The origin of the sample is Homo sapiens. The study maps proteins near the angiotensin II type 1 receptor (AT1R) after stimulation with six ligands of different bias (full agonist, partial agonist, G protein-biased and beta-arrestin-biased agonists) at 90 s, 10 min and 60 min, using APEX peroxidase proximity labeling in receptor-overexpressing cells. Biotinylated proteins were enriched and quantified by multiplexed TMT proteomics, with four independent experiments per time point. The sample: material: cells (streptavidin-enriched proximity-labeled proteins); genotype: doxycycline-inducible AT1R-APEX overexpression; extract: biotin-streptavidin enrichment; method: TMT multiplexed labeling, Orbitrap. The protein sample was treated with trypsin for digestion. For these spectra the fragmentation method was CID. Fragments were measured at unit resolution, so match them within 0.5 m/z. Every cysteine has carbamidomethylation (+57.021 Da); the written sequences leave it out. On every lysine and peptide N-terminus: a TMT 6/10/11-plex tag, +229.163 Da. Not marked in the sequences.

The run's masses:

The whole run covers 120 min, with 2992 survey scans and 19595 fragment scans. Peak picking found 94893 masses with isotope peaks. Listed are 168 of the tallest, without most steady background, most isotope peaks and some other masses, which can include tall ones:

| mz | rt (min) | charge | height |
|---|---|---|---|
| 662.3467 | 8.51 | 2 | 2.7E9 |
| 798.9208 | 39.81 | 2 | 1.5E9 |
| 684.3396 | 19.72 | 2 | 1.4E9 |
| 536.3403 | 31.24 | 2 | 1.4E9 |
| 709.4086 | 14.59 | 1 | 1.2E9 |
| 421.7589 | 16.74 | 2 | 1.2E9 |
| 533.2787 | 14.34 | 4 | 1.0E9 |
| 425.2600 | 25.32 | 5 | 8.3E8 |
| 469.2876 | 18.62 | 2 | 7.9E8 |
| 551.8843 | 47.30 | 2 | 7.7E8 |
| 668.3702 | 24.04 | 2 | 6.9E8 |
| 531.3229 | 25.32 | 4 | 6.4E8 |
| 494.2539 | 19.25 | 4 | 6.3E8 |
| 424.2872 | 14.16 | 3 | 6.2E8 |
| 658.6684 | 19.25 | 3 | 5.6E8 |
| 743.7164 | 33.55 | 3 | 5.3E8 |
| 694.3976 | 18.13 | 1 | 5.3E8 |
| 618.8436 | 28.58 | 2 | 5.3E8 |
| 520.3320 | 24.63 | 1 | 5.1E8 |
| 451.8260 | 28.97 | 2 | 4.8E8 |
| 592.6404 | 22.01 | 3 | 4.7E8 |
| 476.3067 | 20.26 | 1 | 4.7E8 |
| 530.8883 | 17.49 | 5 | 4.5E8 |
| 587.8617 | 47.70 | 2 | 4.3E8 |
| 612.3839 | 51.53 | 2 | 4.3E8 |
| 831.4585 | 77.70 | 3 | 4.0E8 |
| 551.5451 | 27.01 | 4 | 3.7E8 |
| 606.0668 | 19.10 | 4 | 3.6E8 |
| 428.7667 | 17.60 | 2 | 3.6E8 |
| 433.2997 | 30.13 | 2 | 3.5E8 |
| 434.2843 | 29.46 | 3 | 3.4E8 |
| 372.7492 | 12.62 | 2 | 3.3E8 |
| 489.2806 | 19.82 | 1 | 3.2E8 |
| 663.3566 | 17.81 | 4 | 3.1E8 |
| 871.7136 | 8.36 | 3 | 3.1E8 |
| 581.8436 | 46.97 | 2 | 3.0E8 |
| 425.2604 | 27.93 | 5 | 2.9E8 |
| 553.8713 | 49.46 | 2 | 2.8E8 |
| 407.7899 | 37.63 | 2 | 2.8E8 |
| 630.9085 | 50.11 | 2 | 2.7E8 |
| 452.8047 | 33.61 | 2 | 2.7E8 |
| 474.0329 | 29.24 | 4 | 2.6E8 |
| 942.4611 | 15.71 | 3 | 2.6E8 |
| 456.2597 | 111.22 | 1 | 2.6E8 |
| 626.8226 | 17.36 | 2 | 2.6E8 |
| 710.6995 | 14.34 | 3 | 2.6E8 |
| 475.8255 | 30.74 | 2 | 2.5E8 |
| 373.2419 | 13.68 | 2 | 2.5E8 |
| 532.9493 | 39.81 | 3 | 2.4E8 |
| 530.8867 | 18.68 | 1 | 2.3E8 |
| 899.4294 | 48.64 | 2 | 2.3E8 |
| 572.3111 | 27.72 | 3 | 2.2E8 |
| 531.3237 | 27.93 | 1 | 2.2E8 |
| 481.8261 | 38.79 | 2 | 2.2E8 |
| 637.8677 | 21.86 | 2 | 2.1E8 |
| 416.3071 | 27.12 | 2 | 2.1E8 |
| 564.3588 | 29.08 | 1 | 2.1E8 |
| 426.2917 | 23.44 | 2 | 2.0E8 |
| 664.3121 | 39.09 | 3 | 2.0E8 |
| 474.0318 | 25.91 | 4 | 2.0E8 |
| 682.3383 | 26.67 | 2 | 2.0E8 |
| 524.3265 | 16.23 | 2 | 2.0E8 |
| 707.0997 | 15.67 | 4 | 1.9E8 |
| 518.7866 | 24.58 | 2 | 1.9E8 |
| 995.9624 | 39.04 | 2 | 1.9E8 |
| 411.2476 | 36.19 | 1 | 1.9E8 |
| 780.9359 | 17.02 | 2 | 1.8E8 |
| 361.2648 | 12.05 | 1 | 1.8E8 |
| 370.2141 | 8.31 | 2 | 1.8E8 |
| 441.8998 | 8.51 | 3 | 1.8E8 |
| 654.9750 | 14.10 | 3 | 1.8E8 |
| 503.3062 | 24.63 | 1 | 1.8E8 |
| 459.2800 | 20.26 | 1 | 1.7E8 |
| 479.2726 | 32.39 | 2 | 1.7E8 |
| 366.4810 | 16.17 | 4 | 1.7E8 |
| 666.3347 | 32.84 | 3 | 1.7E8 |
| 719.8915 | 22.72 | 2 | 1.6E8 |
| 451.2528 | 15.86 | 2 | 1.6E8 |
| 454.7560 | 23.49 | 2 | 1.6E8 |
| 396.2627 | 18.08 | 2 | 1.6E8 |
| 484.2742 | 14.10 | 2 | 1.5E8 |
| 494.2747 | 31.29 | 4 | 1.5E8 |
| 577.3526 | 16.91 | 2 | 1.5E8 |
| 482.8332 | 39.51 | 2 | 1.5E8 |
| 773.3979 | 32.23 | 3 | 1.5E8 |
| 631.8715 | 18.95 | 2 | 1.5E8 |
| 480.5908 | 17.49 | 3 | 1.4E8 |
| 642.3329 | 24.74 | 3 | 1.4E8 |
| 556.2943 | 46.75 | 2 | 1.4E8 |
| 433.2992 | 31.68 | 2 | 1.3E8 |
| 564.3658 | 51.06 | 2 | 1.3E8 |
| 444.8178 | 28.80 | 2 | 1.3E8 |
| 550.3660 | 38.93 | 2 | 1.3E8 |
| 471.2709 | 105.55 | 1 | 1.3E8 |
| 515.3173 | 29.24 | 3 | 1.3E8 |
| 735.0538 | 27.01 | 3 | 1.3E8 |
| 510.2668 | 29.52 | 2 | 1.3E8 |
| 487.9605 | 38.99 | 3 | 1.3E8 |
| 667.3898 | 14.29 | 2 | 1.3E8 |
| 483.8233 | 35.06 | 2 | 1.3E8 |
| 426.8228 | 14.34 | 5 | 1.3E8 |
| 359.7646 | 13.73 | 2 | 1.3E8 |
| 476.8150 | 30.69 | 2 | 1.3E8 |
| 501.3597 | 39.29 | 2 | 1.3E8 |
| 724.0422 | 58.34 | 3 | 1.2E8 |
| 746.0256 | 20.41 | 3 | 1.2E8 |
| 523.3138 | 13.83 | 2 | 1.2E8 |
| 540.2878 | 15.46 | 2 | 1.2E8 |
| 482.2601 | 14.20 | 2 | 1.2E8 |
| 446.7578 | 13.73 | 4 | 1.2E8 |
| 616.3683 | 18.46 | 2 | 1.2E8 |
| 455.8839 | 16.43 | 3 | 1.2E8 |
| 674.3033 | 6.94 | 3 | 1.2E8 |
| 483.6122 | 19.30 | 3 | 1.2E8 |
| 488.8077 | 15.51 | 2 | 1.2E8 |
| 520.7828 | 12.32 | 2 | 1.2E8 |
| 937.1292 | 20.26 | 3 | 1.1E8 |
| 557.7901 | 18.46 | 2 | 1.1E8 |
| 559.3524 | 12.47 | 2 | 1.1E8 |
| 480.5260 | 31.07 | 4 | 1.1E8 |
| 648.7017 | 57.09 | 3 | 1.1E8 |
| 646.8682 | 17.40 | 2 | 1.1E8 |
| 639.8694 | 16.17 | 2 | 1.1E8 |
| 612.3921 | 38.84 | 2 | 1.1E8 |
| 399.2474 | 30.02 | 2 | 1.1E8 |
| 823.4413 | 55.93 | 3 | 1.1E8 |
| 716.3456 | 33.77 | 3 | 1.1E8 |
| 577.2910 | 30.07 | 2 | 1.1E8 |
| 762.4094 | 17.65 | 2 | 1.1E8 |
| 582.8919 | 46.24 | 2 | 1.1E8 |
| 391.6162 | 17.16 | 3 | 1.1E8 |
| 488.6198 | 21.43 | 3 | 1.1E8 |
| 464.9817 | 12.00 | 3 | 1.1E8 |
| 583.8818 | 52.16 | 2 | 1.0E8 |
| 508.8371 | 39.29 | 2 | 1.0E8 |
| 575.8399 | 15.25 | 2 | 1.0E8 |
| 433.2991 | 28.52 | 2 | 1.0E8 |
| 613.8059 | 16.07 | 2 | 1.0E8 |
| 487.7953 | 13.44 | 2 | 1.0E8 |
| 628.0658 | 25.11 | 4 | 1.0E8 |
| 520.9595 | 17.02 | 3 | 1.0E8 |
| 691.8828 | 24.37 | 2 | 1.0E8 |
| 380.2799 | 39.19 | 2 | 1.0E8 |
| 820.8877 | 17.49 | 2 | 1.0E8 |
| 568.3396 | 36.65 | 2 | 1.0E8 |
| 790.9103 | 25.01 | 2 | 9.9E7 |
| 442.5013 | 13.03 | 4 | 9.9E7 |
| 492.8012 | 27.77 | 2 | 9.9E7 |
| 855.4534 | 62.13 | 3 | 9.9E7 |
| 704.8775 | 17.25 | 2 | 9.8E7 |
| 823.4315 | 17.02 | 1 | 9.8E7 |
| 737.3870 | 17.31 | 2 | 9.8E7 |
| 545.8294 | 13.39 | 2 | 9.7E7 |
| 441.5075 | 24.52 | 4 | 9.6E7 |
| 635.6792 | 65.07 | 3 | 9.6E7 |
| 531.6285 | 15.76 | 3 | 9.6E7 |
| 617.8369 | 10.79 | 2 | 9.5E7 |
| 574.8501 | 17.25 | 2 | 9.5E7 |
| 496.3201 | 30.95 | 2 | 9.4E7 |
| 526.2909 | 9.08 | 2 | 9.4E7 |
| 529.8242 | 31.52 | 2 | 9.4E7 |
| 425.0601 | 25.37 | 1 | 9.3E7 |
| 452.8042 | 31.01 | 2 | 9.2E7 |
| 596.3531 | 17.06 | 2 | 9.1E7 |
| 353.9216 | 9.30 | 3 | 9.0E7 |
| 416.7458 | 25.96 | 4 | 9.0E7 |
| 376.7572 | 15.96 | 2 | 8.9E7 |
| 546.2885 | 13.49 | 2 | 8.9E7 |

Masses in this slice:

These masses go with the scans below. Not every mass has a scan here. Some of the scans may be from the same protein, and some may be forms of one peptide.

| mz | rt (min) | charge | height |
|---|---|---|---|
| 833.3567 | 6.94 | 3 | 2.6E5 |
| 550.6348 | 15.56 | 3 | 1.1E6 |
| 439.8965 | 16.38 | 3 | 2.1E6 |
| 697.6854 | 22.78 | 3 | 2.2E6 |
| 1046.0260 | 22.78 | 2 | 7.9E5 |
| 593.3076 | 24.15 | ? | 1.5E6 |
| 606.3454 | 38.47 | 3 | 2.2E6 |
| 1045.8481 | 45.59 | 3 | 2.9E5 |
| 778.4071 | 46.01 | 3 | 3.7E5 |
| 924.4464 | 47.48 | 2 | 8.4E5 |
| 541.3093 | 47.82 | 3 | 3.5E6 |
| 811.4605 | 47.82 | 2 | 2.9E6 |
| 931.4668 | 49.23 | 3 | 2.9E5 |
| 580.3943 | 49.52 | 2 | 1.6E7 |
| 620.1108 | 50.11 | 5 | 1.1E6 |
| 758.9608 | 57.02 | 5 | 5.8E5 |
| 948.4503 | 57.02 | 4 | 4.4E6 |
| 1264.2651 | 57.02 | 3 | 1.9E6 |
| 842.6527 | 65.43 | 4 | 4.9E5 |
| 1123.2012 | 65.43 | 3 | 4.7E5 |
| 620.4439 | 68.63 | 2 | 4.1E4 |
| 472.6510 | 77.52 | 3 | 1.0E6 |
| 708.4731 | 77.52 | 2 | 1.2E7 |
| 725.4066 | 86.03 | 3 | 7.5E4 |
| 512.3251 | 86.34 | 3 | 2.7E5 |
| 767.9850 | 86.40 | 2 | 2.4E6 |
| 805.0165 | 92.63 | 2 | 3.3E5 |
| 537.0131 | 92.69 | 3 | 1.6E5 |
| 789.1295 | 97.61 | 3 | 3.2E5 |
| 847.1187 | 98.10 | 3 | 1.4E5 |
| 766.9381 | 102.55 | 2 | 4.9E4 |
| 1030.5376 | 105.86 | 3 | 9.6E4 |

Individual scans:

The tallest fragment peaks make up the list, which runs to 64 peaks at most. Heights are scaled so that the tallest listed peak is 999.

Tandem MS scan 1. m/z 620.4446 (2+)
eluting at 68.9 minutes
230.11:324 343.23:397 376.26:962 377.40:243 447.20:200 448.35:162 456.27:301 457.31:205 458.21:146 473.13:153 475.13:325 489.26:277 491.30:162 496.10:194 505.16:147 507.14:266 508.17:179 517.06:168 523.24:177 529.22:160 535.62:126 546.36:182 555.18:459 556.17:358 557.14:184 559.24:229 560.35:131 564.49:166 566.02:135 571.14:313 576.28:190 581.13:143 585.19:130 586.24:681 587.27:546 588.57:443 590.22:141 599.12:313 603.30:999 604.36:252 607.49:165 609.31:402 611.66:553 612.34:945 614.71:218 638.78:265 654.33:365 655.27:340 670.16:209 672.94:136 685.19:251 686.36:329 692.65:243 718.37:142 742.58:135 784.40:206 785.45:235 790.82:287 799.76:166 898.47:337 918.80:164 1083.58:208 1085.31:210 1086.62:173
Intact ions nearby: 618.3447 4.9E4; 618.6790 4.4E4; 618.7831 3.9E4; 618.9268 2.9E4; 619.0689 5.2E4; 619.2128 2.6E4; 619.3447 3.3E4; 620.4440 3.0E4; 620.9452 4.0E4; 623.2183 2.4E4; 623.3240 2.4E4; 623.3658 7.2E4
Best hit: IIVVPLK (98%)
Assigned peaks:
* 376.26 = y1
* 586.24 = y3
* 611.66 = precursor-18^2+
* 555.18 = b3
* 343.23 = b1
* 654.33 = b4
* 456.27 = b2
* 489.26 = y2
* 377.40 = y1 13C
* 784.40 = y5

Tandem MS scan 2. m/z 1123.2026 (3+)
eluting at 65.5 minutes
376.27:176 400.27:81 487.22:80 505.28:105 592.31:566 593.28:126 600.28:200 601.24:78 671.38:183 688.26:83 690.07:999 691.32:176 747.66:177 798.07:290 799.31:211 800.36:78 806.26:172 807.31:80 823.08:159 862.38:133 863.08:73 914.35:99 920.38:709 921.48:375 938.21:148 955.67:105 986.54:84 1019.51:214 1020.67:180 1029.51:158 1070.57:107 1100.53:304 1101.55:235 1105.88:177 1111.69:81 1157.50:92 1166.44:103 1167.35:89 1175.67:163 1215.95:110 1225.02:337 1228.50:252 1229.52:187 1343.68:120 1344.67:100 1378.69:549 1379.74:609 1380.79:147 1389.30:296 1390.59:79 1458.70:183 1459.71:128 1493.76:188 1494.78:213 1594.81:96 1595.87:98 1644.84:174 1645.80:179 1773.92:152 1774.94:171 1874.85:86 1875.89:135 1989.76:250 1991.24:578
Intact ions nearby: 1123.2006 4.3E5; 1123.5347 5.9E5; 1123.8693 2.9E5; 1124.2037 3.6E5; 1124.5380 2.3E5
Best hit: AVSIAQDDAGADDWETDPDFVNDVSEK (99%)
Assigned peaks:
* 690.07 = y10^2+
* 920.38 = y6
* 1379.74 = b24-18^2+
* 592.31 = y3
* 1378.69 = y10
* 921.48 = y6 13C
* 1225.02 = b21^2+
* 1100.53 = b9
* 798.07 = y12^2+
* 1228.50 = b11
* 1989.76 = b17
* 1019.51 = y7
* 1494.78 = y11 13C
* 600.28 = b4
* 1493.76 = y11
* 1229.52 = b11 13C
* 1458.70 = b13
* 671.38 = b5
* 1645.80 = b14 13C
* 1105.88 = y17^2+
* 747.66 = y11^2+
* 376.27 = y1
* 1644.84 = b14
* 806.26 = y5
* 1774.94 = b15 13C
* 823.08 = b14^2+
* 1029.51 = b8
* 1773.92 = b15
* 938.21 = b16^2+
* 862.38 = y13^2+
* 1459.71 = b13 13C
* 593.28 = y3 13C
* 1343.68 = b12
* 1070.57 = y16^2+
* 505.28 = y2
* 955.67 = y14^2+
* 1166.44 = y8
* 1344.67 = b12 13C
* 914.35 = b7
* 1595.87 = y12 13C
* 1594.81 = y12
* 1157.50 = b10
* 1167.35 = y8 13C
* 1874.85 = b16
* 986.54 = b17-18^2+
* 400.27 = b2
* 487.22 = b3
* 807.31 = y5 13C
* 601.24 = b4 13C

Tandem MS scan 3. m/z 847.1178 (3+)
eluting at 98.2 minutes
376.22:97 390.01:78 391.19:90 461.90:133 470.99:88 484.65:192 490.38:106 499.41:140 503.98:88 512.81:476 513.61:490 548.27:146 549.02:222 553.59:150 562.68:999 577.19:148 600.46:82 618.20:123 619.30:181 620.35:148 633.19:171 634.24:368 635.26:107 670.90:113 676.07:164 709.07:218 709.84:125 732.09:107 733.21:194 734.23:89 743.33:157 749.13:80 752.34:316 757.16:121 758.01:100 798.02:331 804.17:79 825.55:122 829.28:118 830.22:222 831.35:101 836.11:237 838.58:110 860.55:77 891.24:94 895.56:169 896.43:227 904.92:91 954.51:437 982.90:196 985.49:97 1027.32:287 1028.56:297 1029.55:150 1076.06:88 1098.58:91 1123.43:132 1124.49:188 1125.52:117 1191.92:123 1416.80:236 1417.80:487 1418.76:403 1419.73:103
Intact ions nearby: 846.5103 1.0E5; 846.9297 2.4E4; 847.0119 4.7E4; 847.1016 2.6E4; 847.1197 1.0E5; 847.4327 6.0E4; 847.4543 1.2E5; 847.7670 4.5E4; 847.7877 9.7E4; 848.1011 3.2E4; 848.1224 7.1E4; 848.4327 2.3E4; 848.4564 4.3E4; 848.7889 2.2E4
Best hit: MAWPDHGVPEYPTPILAFLR (60%); alternatively something unlisted (40%)
Assigned peaks:
* 562.68 = b8^2+
* 512.81 = b7^2+
* 1416.80 = y12
* 830.22 = b5
* 709.07 = y12^2+
* 619.30 = y5
* 895.56 = b14-18^2+
* 1123.43 = b8
* 618.20 = b3
* 757.16 = b11^2+
* 829.28 = y7
* 831.35 = b5 13C

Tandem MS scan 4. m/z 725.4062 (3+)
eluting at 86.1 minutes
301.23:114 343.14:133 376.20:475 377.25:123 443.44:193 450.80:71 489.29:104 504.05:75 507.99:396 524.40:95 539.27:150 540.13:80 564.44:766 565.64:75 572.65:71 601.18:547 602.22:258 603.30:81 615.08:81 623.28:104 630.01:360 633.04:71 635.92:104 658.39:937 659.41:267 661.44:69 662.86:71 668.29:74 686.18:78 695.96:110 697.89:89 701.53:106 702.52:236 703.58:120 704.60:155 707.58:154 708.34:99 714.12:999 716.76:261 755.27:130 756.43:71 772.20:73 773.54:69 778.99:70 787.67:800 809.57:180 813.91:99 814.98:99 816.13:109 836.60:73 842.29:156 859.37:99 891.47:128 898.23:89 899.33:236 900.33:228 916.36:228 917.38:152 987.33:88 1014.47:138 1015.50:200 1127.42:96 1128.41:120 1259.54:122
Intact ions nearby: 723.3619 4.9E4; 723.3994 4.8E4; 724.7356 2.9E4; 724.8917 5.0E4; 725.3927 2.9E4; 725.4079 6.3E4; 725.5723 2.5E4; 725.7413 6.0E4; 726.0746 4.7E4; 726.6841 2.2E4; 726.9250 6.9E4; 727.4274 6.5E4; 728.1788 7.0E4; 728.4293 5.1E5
Best hit: LPLGGFAELMGSNGPQK (99%)
Assigned peaks:
* 658.39 = y4 or b11^2+
* 787.67 = b14^2+
* 564.44 = b9^2+
* 601.18 = y3
* 376.20 = y1
* 507.99 = b8^2+
* 630.01 = b10^2+
* 602.22 = y3 13C
* 916.36 = y7
* 917.38 = y7 13C
* 1014.47 = b8
* 343.14 = b1
* 377.25 = y1 13C
* 301.23 = y3^2+
* 859.37 = y6
* 1127.42 = b9
* 524.40 = y8^2+

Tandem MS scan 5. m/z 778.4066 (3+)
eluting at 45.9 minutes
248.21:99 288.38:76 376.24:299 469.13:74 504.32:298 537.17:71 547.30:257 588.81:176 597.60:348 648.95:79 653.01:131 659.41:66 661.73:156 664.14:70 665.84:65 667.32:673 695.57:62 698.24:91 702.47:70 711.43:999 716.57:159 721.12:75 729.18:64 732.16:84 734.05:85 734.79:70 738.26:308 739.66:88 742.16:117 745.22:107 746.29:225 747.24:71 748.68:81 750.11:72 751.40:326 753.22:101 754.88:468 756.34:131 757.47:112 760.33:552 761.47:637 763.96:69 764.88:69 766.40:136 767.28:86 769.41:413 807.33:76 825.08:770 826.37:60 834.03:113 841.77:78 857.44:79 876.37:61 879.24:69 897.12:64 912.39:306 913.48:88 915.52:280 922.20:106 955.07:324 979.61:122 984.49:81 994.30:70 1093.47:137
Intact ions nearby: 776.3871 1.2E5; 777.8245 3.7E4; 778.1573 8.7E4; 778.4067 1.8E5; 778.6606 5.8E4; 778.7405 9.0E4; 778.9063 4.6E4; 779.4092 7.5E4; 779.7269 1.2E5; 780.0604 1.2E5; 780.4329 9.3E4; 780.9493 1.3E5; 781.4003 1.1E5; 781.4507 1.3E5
Best hit: NASTFEDVTQVSSAYQK (99%)
Assigned peaks:
* 711.43 = b11^2+
* 825.08 = b14-18^2+
* 667.32 = y3
* 754.88 = b12^2+
* 597.60 = b9^2+
* 738.26 = y4
* 912.39 = y6
* 376.24 = y1
* 504.32 = y2
* 915.52 = b15^2+
* 547.30 = b8^2+
* 588.81 = b9-18^2+
* 661.73 = b10^2+
* 1093.47 = b8
* 979.61 = b16^2+
* 834.03 = b14^2+
* 913.48 = y6 13C
* 807.33 = y5-18
* 994.30 = b7
* 702.47 = b11-18^2+
* 879.24 = b6

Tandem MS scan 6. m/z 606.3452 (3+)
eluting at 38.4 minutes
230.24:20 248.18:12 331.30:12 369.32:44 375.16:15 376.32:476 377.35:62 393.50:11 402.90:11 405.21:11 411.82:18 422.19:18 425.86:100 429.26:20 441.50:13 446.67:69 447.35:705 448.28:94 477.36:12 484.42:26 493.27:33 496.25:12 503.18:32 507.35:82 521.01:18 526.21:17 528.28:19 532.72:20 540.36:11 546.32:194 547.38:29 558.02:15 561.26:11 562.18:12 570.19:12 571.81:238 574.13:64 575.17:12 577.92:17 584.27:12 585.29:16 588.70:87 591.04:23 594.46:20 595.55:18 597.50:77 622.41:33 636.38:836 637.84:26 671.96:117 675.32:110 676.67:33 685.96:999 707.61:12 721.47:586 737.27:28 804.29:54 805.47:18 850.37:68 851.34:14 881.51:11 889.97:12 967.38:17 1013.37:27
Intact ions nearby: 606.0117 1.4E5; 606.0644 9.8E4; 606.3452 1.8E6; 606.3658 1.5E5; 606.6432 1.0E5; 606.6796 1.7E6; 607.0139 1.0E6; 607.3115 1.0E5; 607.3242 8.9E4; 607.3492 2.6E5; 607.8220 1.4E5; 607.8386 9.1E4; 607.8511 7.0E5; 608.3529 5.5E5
Best hit: HEIQIYEEVAK (99%)
Assigned peaks:
* 685.96 = b9^2+
* 636.38 = b8^2+
* 447.35 = y2
* 721.47 = b10^2+
* 376.32 = y1
* 571.81 = b7^2+
* 546.32 = y3
* 675.32 = y4
* 425.86 = b5^2+
* 448.28 = y2 13C
* 507.35 = b6^2+
* 850.37 = b5
* 377.35 = y1 13C
* 804.29 = y5
* 369.32 = b4^2+
* 547.38 = y3 13C
* 737.27 = b4
* 1013.37 = b6
* 484.42 = y6^2+
* 429.26 = y2-18
* 805.47 = y5 13C
* 851.34 = b5 13C

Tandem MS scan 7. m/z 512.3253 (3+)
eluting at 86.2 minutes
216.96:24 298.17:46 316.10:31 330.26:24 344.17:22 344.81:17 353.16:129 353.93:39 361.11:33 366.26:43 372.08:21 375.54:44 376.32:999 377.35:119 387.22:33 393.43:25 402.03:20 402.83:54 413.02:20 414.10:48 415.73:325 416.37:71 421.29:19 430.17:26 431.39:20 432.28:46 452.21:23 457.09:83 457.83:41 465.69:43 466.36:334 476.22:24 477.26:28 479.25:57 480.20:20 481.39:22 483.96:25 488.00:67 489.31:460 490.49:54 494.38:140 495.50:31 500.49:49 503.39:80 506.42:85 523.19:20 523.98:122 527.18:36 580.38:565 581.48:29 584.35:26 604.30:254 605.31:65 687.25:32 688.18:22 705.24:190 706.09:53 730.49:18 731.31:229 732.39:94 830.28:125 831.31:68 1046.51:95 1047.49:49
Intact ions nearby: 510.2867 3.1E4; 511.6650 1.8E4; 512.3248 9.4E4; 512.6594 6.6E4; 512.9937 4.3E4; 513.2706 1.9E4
Best hit: ALLGFVTDLK (99%)
Assigned peaks:
* 376.32 = y1
* 580.38 = b9^2+
* 489.31 = y2
* 466.36 = b7^2+
* 415.73 = b6^2+
* 604.30 = y3
* 731.31 = b5
* 705.24 = y4
* 353.16 = y4^2+
* 830.28 = b6
* 523.98 = b8^2+
* 377.35 = y1 13C
* 1046.51 = b8
* 732.39 = b5 13C
* 506.42 = precursor-18^3+
* 457.09 = b7-18^2+
* 831.31 = b6 13C
* 605.31 = y3 13C
* 402.83 = y5^2+
* 490.49 = y2 13C
* 706.09 = y4 13C
* 1047.49 = b8 13C
* 414.10 = b2
* 366.26 = b5^2+
* 527.18 = b3
* 584.35 = b4
* 476.22 = y6^2+

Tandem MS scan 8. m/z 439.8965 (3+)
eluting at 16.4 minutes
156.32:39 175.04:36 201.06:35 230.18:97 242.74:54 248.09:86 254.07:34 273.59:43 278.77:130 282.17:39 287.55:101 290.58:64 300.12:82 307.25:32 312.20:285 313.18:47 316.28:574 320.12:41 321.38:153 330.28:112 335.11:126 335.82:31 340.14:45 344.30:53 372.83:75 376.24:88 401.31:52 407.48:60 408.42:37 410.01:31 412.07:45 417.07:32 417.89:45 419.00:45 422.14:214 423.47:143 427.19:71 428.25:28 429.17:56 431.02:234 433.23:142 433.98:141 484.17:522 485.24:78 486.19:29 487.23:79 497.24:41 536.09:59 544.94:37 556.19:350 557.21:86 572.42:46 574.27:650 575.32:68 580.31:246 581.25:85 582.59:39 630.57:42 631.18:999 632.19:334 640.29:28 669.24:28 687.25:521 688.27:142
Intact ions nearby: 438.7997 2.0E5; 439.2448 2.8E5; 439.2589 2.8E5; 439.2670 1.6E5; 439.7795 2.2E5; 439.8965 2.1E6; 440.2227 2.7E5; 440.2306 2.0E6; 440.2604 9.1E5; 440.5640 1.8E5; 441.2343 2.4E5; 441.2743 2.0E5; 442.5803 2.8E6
Best hit: EQSIFGDHR (99%)
Assigned peaks:
* 631.18 = y5
* 574.27 = b3
* 316.28 = y5^2+
* 484.17 = y4
* 687.25 = b4
* 556.19 = b3-18
* 632.19 = y5 13C
* 312.20 = y2
* 688.27 = b4 13C
* 433.98 = precursor-18^3+
* 335.11 = b4-18^2+
* 557.21 = b3-18 13C
* 487.23 = b2
* 485.24 = y4 13C
* 427.19 = y3
* 575.32 = b3 13C
* 175.04 = y1
* 428.25 = y3 13C

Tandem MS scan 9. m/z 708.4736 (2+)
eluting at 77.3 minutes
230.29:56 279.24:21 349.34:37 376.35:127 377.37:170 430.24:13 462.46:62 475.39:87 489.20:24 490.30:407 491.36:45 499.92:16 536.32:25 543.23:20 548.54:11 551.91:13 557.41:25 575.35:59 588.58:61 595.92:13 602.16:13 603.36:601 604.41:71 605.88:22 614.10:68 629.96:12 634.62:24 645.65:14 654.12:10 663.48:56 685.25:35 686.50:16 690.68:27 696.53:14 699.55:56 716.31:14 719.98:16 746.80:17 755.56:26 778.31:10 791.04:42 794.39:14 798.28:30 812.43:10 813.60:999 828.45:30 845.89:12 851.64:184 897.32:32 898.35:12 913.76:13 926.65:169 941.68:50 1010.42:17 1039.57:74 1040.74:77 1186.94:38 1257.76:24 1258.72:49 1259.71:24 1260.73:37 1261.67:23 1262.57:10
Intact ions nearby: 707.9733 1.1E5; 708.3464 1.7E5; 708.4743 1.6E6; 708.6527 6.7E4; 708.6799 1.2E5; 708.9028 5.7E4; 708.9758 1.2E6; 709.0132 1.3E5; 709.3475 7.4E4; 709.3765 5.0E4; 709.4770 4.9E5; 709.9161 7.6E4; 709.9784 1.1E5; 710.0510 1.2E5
Best hit: FIIPQIVK (99%)
Assigned peaks:
* 813.60 = y5
* 603.36 = b3
* 490.30 = b2
* 377.37 = b1
* 926.65 = y6
* 376.35 = y1
* 475.39 = y2
* 1040.74 = b7
* 604.41 = b3 13C
* 462.46 = a2
* 588.58 = y3
* 941.68 = b6
* 491.36 = b2 13C
* 349.34 = a1
* 828.45 = b5

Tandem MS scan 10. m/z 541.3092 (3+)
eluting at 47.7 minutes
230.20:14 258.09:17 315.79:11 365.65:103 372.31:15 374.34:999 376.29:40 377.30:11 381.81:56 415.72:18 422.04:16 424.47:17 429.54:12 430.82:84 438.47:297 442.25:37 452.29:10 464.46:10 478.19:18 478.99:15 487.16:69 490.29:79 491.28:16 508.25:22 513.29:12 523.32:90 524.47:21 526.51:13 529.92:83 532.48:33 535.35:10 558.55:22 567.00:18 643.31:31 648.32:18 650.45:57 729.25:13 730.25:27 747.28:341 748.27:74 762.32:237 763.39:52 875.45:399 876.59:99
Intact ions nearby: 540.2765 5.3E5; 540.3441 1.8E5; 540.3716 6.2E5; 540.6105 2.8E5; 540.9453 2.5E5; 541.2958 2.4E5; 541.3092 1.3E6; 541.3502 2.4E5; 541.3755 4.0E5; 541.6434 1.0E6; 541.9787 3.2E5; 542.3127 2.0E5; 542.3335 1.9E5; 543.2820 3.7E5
Best hit: FISANLPCNK (99%)
Assigned peaks:
* 374.34 = y4^2+
* 875.45 = b6
* 747.28 = y4
* 438.47 = b6^2+
* 762.32 = b5
* 876.59 = b6 13C
* 523.32 = y7^2+
* 430.82 = y5^2+
* 748.27 = y4 13C
* 650.45 = y3
* 381.81 = b5^2+
* 763.39 = b5 13C
* 376.29 = y1
* 730.25 = y4-17

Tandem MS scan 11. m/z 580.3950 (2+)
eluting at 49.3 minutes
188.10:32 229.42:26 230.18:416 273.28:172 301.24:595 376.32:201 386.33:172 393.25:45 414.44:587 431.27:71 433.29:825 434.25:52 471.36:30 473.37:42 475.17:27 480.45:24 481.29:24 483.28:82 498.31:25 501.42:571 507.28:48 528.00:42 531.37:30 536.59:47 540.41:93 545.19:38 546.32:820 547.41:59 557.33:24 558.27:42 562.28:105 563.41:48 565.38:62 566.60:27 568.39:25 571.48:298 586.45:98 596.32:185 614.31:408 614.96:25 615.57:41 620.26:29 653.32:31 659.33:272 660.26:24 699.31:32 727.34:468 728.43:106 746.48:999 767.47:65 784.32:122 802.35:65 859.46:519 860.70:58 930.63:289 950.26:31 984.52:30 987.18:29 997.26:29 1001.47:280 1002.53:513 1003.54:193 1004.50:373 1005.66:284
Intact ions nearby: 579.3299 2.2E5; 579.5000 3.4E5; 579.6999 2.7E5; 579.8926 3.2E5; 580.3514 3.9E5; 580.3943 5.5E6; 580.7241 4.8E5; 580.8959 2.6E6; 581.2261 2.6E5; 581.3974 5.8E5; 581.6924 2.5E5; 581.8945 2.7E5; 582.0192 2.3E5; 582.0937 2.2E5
Best hit: AISILGK (99%)
Assigned peaks:
* 746.48 = y5
* 433.29 = y2
* 546.32 = y3
* 301.24 = b1
* 414.44 = b2
* 501.42 = b3
* 859.46 = y6
* 727.34 = b5
* 614.31 = b4
* 571.48 = precursor-18^2+
* 659.33 = y4
* 376.32 = y1
* 596.32 = b4-18
* 386.33 = a2
* 273.28 = a1
* 784.32 = b6
* 728.43 = b5 13C
* 586.45 = a4
* 483.28 = b3-18
* 547.41 = y3 13C
* 434.25 = y2 13C
* 473.37 = a3
* 660.26 = y4 13C

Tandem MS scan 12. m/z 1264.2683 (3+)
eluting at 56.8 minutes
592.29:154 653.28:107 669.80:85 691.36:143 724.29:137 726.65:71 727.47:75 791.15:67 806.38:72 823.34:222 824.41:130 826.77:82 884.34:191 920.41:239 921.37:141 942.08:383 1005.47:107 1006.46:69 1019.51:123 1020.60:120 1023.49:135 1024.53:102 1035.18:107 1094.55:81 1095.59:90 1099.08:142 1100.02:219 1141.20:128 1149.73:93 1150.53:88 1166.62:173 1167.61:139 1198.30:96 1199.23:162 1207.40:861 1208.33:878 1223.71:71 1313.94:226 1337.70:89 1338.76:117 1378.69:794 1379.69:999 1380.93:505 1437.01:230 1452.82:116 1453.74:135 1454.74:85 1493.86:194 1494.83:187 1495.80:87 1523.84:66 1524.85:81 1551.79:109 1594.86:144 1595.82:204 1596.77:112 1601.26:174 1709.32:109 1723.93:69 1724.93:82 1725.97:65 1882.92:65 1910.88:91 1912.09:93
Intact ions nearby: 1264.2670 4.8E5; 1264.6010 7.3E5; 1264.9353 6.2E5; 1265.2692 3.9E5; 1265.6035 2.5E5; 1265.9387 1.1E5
Against scan 2, this peptide measures about 423.20 Da heavier. The peaks in common include scan 2's y3, y5, y6, y7, y8, y10 and y12. Moved by the same mass: that scan's b2 to 823.34 (b7 here), b4 to 1023.49 (b9 here), b5 to 1094.55 (b10 here), b7 to 1337.70 (b12 here), b8 to 1452.82 (b13 here).
Best hit: ASAGHAVSIAQDDAGADDWETDPDFVNDVSEK (99%)
Assigned peaks:
* 1207.40 = b22^2+
* 1378.69 = y10
* 920.41 = y6
* 823.34 = b7
* 884.34 = b17^2+
* 1166.62 = y8
* 592.29 = y3
* 1594.86 = y12
* 691.36 = y4
* 1099.08 = b20^2+
* 921.37 = y6 13C
* 1167.61 = y8 13C
* 724.29 = b6
* 1023.49 = b9
* 824.41 = b7 13C
* 1019.51 = y7
* 1452.82 = b13
* 1005.47 = b9-18
* 653.28 = b5
* 1024.53 = b9 13C
* 1149.73 = b21^2+
* 1337.70 = b12
* 669.80 = b12^2+
* 826.77 = b16^2+
* 1724.93 = y13 13C
* 1094.55 = b10
* 806.38 = y5
* 726.65 = b13^2+
* 1006.46 = b9-18 13C
* 1723.93 = y13
* 791.15 = b15^2+
* 1523.84 = b14

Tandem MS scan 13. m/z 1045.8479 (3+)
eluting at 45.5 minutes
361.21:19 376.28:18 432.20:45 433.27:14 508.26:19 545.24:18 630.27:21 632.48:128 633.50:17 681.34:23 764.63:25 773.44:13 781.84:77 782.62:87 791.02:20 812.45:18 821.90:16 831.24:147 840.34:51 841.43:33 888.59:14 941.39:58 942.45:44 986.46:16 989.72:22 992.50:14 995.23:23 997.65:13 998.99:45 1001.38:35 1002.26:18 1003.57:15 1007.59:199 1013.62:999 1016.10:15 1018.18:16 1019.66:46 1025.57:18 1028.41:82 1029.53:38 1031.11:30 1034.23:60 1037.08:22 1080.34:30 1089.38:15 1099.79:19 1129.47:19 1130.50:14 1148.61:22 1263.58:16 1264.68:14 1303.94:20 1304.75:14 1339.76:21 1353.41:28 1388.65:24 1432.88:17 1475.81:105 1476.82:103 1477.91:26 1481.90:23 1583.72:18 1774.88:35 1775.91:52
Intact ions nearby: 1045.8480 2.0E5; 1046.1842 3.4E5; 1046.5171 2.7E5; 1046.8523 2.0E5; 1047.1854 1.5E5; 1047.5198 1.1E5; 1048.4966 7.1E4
Best hit: MAPTPIPTRS(ph)PSDSSTASTPVAEQIER (90%); alternatively MAPTPIPT(ph)RSPSDSSTASTPVAEQIER (5%)
Positional isomers that this scan does not fully resolve.
Assigned peaks under the best match:
* 1013.62 = precursor-98^3+
* 831.24 = b13^2+
* 632.48 = b10-98^2+
* 1475.81 = y14
* 1476.82 = y14 13C
* 781.84 = b13-98^2+
* 941.39 = y8
* 840.34 = b6
* 998.99 = b18-98^2+
* 432.20 = b2
* 942.45 = y8 13C
* 1774.88 = y17
* 841.43 = b6 13C
* 1388.65 = y13
* 1148.61 = y21^2+
* 630.27 = b4
* 433.27 = b2 13C

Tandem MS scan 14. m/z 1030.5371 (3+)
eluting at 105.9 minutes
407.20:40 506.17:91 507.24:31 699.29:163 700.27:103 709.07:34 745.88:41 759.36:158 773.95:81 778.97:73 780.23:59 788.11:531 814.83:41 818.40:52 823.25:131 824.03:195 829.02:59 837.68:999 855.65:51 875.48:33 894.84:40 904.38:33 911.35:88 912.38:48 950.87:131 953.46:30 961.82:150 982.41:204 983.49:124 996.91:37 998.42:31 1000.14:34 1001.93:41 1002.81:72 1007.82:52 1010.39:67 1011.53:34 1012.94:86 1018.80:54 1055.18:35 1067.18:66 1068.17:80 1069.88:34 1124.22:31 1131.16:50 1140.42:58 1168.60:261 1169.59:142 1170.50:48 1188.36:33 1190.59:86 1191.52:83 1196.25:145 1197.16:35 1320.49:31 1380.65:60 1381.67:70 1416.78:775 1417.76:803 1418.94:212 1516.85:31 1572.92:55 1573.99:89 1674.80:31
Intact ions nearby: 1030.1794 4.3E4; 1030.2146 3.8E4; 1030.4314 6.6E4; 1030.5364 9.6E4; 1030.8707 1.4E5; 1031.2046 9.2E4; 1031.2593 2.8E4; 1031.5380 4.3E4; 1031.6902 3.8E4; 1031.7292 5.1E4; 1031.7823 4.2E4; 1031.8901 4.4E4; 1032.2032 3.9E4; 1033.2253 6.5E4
Best hit: QFQFMAWPDHGVPEYPTPILAFLR (90%)
Assigned peaks:
* 837.68 = b12^2+
* 1417.76 = y12 13C
* 1416.78 = y12
* 788.11 = b11^2+
* 1168.60 = b7
* 982.41 = b6
* 759.36 = b10^2+
* 961.82 = y17^2+
* 1169.59 = b7 13C
* 950.87 = b14^2+
* 983.49 = b6 13C
* 506.17 = y4
* 911.35 = b5
* 1190.59 = y10
* 1380.65 = b9
* 780.23 = b4
* 1572.92 = y14
* 1131.16 = b17^2+
* 912.38 = b5 13C
* 709.07 = y12^2+
* 507.24 = y4 13C

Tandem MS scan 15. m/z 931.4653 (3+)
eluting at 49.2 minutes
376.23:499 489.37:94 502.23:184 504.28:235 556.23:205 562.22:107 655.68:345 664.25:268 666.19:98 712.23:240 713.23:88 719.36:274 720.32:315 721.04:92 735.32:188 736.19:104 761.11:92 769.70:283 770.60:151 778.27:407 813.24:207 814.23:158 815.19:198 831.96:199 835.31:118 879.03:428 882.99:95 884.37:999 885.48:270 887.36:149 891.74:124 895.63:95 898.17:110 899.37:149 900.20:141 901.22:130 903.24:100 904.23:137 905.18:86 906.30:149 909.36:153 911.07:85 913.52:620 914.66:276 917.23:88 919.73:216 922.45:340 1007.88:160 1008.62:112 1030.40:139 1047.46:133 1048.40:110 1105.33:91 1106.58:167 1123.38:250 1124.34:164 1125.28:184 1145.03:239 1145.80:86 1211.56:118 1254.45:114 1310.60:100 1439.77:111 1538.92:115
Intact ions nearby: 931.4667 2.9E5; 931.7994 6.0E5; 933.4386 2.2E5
Best hit: SNAPITAPTEVEVMDETNCQK (99%)
Assigned peaks:
* 884.37 = b7
* 376.23 = y1
* 879.03 = y5
* 778.27 = y4
* 655.68 = b11^2+
* 720.32 = b12^2+
* 769.70 = b13^2+
* 885.48 = b7 13C
* 664.25 = y3
* 1123.38 = y7
* 712.23 = b5
* 1145.03 = b19^2+
* 504.28 = y2
* 813.24 = b6
* 502.23 = b3
* 1124.34 = y7 13C
* 1007.88 = b17^2+
* 906.30 = y13^2+
* 1211.56 = b10
* 835.31 = b14^2+
* 1254.45 = y8
* 1439.77 = b12
* 562.22 = y7^2+
* 1310.60 = b11
* 1105.33 = y7-18
* 713.23 = b5 13C

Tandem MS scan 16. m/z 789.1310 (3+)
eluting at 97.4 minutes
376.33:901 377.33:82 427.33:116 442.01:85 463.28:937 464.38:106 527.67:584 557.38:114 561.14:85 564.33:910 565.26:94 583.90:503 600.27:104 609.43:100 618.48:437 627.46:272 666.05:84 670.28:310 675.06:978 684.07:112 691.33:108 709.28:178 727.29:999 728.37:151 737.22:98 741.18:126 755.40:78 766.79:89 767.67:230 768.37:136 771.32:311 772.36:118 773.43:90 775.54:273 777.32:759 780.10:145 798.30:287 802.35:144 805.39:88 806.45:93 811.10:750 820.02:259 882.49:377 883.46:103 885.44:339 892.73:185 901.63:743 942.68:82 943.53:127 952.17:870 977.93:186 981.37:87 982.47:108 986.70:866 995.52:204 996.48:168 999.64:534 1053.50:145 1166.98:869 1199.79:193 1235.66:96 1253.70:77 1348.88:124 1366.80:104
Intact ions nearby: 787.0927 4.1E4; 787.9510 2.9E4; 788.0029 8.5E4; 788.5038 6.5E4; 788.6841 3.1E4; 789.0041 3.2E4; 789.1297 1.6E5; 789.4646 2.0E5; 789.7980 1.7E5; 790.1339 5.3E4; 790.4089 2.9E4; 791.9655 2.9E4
Best hit: VLDLIVNGISINSAYTSK (99%)
Assigned peaks:
* 727.29 = y4
* 675.06 = b11-18^2+
* 463.28 = y2
* 564.33 = y3
* 376.33 = y1
* 952.17 = b16^2+
* 986.70 = b17-18^2+
* 811.10 = b14-18^2+
* 901.63 = b15^2+
* 999.64 = y7
* 583.90 = b9^2+
* 618.48 = b10-18^2+
* 882.49 = b6
* 885.44 = y6
* 670.28 = b4
* 798.30 = y5
* 775.54 = b13-18^2+
* 627.46 = b10^2+
* 820.02 = b14^2+
* 995.52 = b17^2+
* 1199.79 = y9
* 892.73 = b15-18^2+
* 709.28 = y4-18
* 728.37 = y4 13C
* 1053.50 = b8
* 741.18 = b12^2+
* 557.38 = b3
* 684.07 = b11^2+
* 982.47 = y7-17
* 464.38 = y2 13C
* 1366.80 = b11
* 600.27 = y9^2+
* 883.46 = b6 13C
* 565.26 = y3 13C
* 377.33 = y1 13C
* 755.40 = a5
* 1253.70 = b10

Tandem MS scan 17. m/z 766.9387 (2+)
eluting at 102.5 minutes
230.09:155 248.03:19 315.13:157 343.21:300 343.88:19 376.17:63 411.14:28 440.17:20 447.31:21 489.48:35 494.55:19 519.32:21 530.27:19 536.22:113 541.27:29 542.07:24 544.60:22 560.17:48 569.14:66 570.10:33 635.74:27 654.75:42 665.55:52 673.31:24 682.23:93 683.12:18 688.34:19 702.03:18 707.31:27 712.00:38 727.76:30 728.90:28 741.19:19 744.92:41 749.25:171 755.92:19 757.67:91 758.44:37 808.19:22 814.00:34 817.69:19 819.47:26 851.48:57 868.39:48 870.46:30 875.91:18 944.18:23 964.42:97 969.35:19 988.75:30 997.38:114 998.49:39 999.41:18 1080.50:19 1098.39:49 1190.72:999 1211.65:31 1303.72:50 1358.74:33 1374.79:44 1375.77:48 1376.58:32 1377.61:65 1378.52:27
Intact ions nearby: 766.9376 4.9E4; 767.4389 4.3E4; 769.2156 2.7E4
Best hit: LPEIWETLFR (99%)
Assigned peaks:
* 1190.72 = y9
* 343.21 = b1
* 315.13 = a1
* 997.38 = b6
* 536.22 = y4
* 964.42 = y7
* 682.23 = b4
* 757.67 = precursor-18^2+
* 569.14 = b3
* 1098.39 = b7
* 868.39 = b5
* 998.49 = b6 13C
* 570.10 = b3 13C
* 1358.74 = b9
* 1211.65 = b8
* 541.27 = a3
* 519.32 = y4-17
* 440.17 = b2
* 1080.50 = b7-18
* 683.12 = b4 13C

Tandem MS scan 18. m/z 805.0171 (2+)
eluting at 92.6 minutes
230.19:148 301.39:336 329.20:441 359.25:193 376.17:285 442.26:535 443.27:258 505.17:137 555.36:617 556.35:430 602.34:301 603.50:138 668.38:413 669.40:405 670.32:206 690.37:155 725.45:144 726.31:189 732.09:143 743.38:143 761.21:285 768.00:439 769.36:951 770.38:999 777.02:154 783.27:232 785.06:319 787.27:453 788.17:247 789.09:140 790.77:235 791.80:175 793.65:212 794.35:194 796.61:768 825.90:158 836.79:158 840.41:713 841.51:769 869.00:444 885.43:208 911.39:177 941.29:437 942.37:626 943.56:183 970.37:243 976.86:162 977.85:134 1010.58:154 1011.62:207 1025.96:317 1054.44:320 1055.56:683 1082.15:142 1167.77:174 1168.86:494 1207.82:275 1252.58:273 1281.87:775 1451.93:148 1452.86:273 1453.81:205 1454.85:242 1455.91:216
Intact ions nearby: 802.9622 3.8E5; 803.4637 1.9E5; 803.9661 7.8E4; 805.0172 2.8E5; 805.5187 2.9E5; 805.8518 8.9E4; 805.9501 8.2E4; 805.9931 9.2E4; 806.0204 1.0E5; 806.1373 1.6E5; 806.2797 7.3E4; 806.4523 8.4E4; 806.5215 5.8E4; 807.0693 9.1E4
Best hit: VLLLGDVATLPLR (99%)
Assigned peaks:
* 769.36 = y7
* 840.41 = b6
* 555.36 = b3
* 442.26 = b2
* 329.20 = b1
* 941.29 = y9
* 668.38 = b4
* 1054.44 = y10
* 376.17 = y7-18^2+
* 670.32 = y6
* 1010.58 = b8
* 725.45 = b5

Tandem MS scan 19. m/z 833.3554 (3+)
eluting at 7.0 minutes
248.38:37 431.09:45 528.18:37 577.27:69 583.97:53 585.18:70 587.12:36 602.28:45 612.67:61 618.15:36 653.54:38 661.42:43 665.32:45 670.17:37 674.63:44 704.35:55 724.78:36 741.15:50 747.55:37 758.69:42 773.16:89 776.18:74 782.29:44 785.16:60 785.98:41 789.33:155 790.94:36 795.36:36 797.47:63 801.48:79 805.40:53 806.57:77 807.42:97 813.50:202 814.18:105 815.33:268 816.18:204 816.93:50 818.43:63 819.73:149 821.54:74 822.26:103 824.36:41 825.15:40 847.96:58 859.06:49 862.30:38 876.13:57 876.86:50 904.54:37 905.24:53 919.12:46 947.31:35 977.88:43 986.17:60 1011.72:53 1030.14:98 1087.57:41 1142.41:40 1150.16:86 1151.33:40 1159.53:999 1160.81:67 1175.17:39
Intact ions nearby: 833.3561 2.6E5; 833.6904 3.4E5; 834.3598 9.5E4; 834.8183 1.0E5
Best hit: no confident match

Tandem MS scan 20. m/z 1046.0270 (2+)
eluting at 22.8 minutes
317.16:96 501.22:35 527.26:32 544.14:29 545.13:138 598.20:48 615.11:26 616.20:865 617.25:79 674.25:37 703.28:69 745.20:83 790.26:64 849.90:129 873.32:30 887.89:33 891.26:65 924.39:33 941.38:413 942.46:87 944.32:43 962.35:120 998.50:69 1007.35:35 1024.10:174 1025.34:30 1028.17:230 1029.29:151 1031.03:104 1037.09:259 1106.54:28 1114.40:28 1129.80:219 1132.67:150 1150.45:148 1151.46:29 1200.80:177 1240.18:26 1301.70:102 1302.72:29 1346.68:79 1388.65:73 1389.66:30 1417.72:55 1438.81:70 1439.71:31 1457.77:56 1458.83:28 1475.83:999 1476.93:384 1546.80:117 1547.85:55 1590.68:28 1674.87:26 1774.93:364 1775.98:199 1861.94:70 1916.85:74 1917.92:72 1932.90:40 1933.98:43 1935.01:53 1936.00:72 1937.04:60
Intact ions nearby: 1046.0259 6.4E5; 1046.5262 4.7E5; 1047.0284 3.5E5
Against scan 13, this peptide measures about 1044.48 Da lighter. Recurring here: scan 13's y8, y13, y14 and y17.
Best hit: SPSDSSTASTPVAEQIER (99%)
Assigned peaks:
* 1475.83 = y14
* 616.20 = b4
* 941.38 = y8
* 1476.93 = y14 13C
* 1774.93 = y17
* 1037.09 = precursor-18^2+
* 1129.80 = y10
* 1775.98 = y17 13C
* 1200.80 = y11
* 1132.67 = b10-18
* 1150.45 = b10
* 545.13 = y4
* 962.35 = b8
* 1546.80 = b14
* 1301.70 = y12
* 317.16 = b1
* 942.46 = y8 13C
* 745.20 = y6
* 617.25 = b4 13C
* 1346.68 = b12
* 1916.85 = b17
* 1388.65 = y13
* 1917.92 = b17 13C
* 703.28 = b5
* 891.26 = b7
* 790.26 = b6
* 1457.77 = y14-18
* 1547.85 = b14 13C
* 1417.72 = b13
* 598.20 = b4-18
* 944.32 = b8-18
* 674.25 = y5
* 501.22 = b3
* 924.39 = y8-17
* 887.89 = y17^2+
* 527.26 = y4-18
* 873.32 = b7-18
* 1302.72 = y12 13C
* 1151.46 = b10 13C
* 1590.68 = y15
* 1674.87 = b15

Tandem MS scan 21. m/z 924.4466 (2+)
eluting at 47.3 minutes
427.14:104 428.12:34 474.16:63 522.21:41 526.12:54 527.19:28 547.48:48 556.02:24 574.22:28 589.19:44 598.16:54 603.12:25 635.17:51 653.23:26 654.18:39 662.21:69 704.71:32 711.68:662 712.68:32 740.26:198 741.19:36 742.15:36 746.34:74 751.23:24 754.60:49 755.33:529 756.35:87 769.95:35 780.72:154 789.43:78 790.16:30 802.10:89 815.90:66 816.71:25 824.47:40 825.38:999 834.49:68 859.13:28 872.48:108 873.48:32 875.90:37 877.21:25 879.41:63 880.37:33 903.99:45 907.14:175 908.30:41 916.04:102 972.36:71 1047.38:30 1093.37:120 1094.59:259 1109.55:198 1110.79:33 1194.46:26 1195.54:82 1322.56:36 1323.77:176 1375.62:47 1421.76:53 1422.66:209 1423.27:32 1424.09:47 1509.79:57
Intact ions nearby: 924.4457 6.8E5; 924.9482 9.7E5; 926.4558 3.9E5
Compared with scan 5, this peptide measures about 485.32 Da lighter. The peaks in common include scan 5's b6 and b8. Shifted by that mass: scan 5's y6 to 427.14 (y4 here).
Best hit: NASTFEDVTQVSSAY (75%); alternatively something unlisted (25%)
Assigned peaks:
* 755.33 = y7
* 1093.37 = b8
* 427.14 = y4
* 756.35 = y7 13C
* 474.16 = a3
* 879.41 = b6
* 526.12 = y5
* 1421.76 = b11
* 654.18 = y6
* 1322.56 = b10
* 428.12 = y4 13C
* 880.37 = b6 13C
* 1194.46 = b9
* 603.12 = b4

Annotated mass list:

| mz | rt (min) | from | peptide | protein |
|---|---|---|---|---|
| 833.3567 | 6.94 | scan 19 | unlabelled | - |
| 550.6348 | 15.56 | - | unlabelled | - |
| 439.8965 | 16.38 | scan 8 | EQSIFGDHR | DBN1 |
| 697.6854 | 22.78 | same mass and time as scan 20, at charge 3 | SPSDSSTASTPVAEQIER | DBN1 |
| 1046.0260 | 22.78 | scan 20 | SPSDSSTASTPVAEQIER | DBN1 |
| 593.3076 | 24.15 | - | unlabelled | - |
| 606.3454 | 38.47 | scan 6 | HEIQIYEEVAK | PALS2 |
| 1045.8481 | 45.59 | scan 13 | MAPTPIPTRS(ph)PSDSSTASTPVAEQIER (site uncertain) | DBN1 |
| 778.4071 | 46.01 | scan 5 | NASTFEDVTQVSSAYQK | CTTN |
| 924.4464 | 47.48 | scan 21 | NASTFEDVTQVSSAY (uncertain) | CTTN, if the peptide is right |
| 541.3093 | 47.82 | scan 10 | FISANLPCNK | PTPRF (or a close relative) |
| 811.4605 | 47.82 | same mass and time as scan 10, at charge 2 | FISANLPCNK | PTPRF (or a close relative) |
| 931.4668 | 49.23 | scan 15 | SNAPITAPTEVEVMDETNCQK | a variant or close relative of CSNK1G2 |
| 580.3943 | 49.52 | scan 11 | AISILGK | LDHB (or a close relative) |
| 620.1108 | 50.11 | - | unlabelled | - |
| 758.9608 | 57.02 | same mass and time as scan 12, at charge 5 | ASAGHAVSIAQDDAGADDWETDPDFVNDVSEK | CTTN |
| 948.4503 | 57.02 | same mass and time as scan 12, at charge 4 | ASAGHAVSIAQDDAGADDWETDPDFVNDVSEK | CTTN |
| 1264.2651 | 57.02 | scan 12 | ASAGHAVSIAQDDAGADDWETDPDFVNDVSEK | CTTN |
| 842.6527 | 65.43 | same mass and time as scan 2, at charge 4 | AVSIAQDDAGADDWETDPDFVNDVSEK | CTTN |
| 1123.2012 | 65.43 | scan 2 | AVSIAQDDAGADDWETDPDFVNDVSEK | CTTN |
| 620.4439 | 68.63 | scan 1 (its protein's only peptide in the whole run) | IIVVPLK | KIF13A (rests on one peptide) |
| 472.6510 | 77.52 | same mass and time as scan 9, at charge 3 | FIIPQIVK | LDHB |
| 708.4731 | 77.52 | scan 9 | FIIPQIVK | LDHB |
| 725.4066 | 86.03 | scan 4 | LPLGGFAELMGSNGPQK | WWP1 |
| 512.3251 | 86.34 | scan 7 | ALLGFVTDLK | ATP2B4 |
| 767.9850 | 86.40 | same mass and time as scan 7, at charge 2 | ALLGFVTDLK | ATP2B4 |
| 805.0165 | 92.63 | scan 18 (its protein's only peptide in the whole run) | VLLLGDVATLPLR | ATP7B (rests on one peptide) |
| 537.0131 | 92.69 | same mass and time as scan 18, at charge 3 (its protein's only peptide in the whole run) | VLLLGDVATLPLR | ATP7B (rests on one peptide) |
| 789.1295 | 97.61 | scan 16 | VLDLIVNGISINSAYTSK | ATP2B4 |
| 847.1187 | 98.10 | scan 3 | MAWPDHGVPEYPTPILAFLR (uncertain) | PTPRF, if the peptide is right |
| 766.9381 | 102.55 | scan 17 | LPEIWETLFR | ECPAS |
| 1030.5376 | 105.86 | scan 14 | QFQFMAWPDHGVPEYPTPILAFLR | PTPRF |

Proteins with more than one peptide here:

- Scans 2, 5 and 12: 3 peptides of Src substrate cortactin (CTTN, Q14247). These scans cover residues 4-35 and 320-336 of its 550 residues. Scan 21 may belong here too.
- Scans 7 and 16: 2 peptides of Plasma membrane calcium-transporting ATPase 4 (ATP2B4, P23634). These scans cover residues 500-517 and 538-547 of its 1241 residues.
- Scans 8, 13 and 20: 3 peptides of Drebrin (DBN1, Q16643). These scans cover residues 253-261 and 328-354 of its 649 residues.
- Scans 9 and 11: 2 peptides of L-lactate dehydrogenase B chain (LDHB, P07195). These scans cover residues 37-43 and 120-127 of its 334 residues. 1 of the peptides could also come from a close relative.
- Scans 10 and 14: 2 peptides of Receptor-type tyrosine-protein phosphatase F (PTPRF, P10586). These scans cover residues 1508-1531 and 1656-1665 of its 1907 residues. 1 of the peptides could also come from a close relative. Scan 3 may belong here too.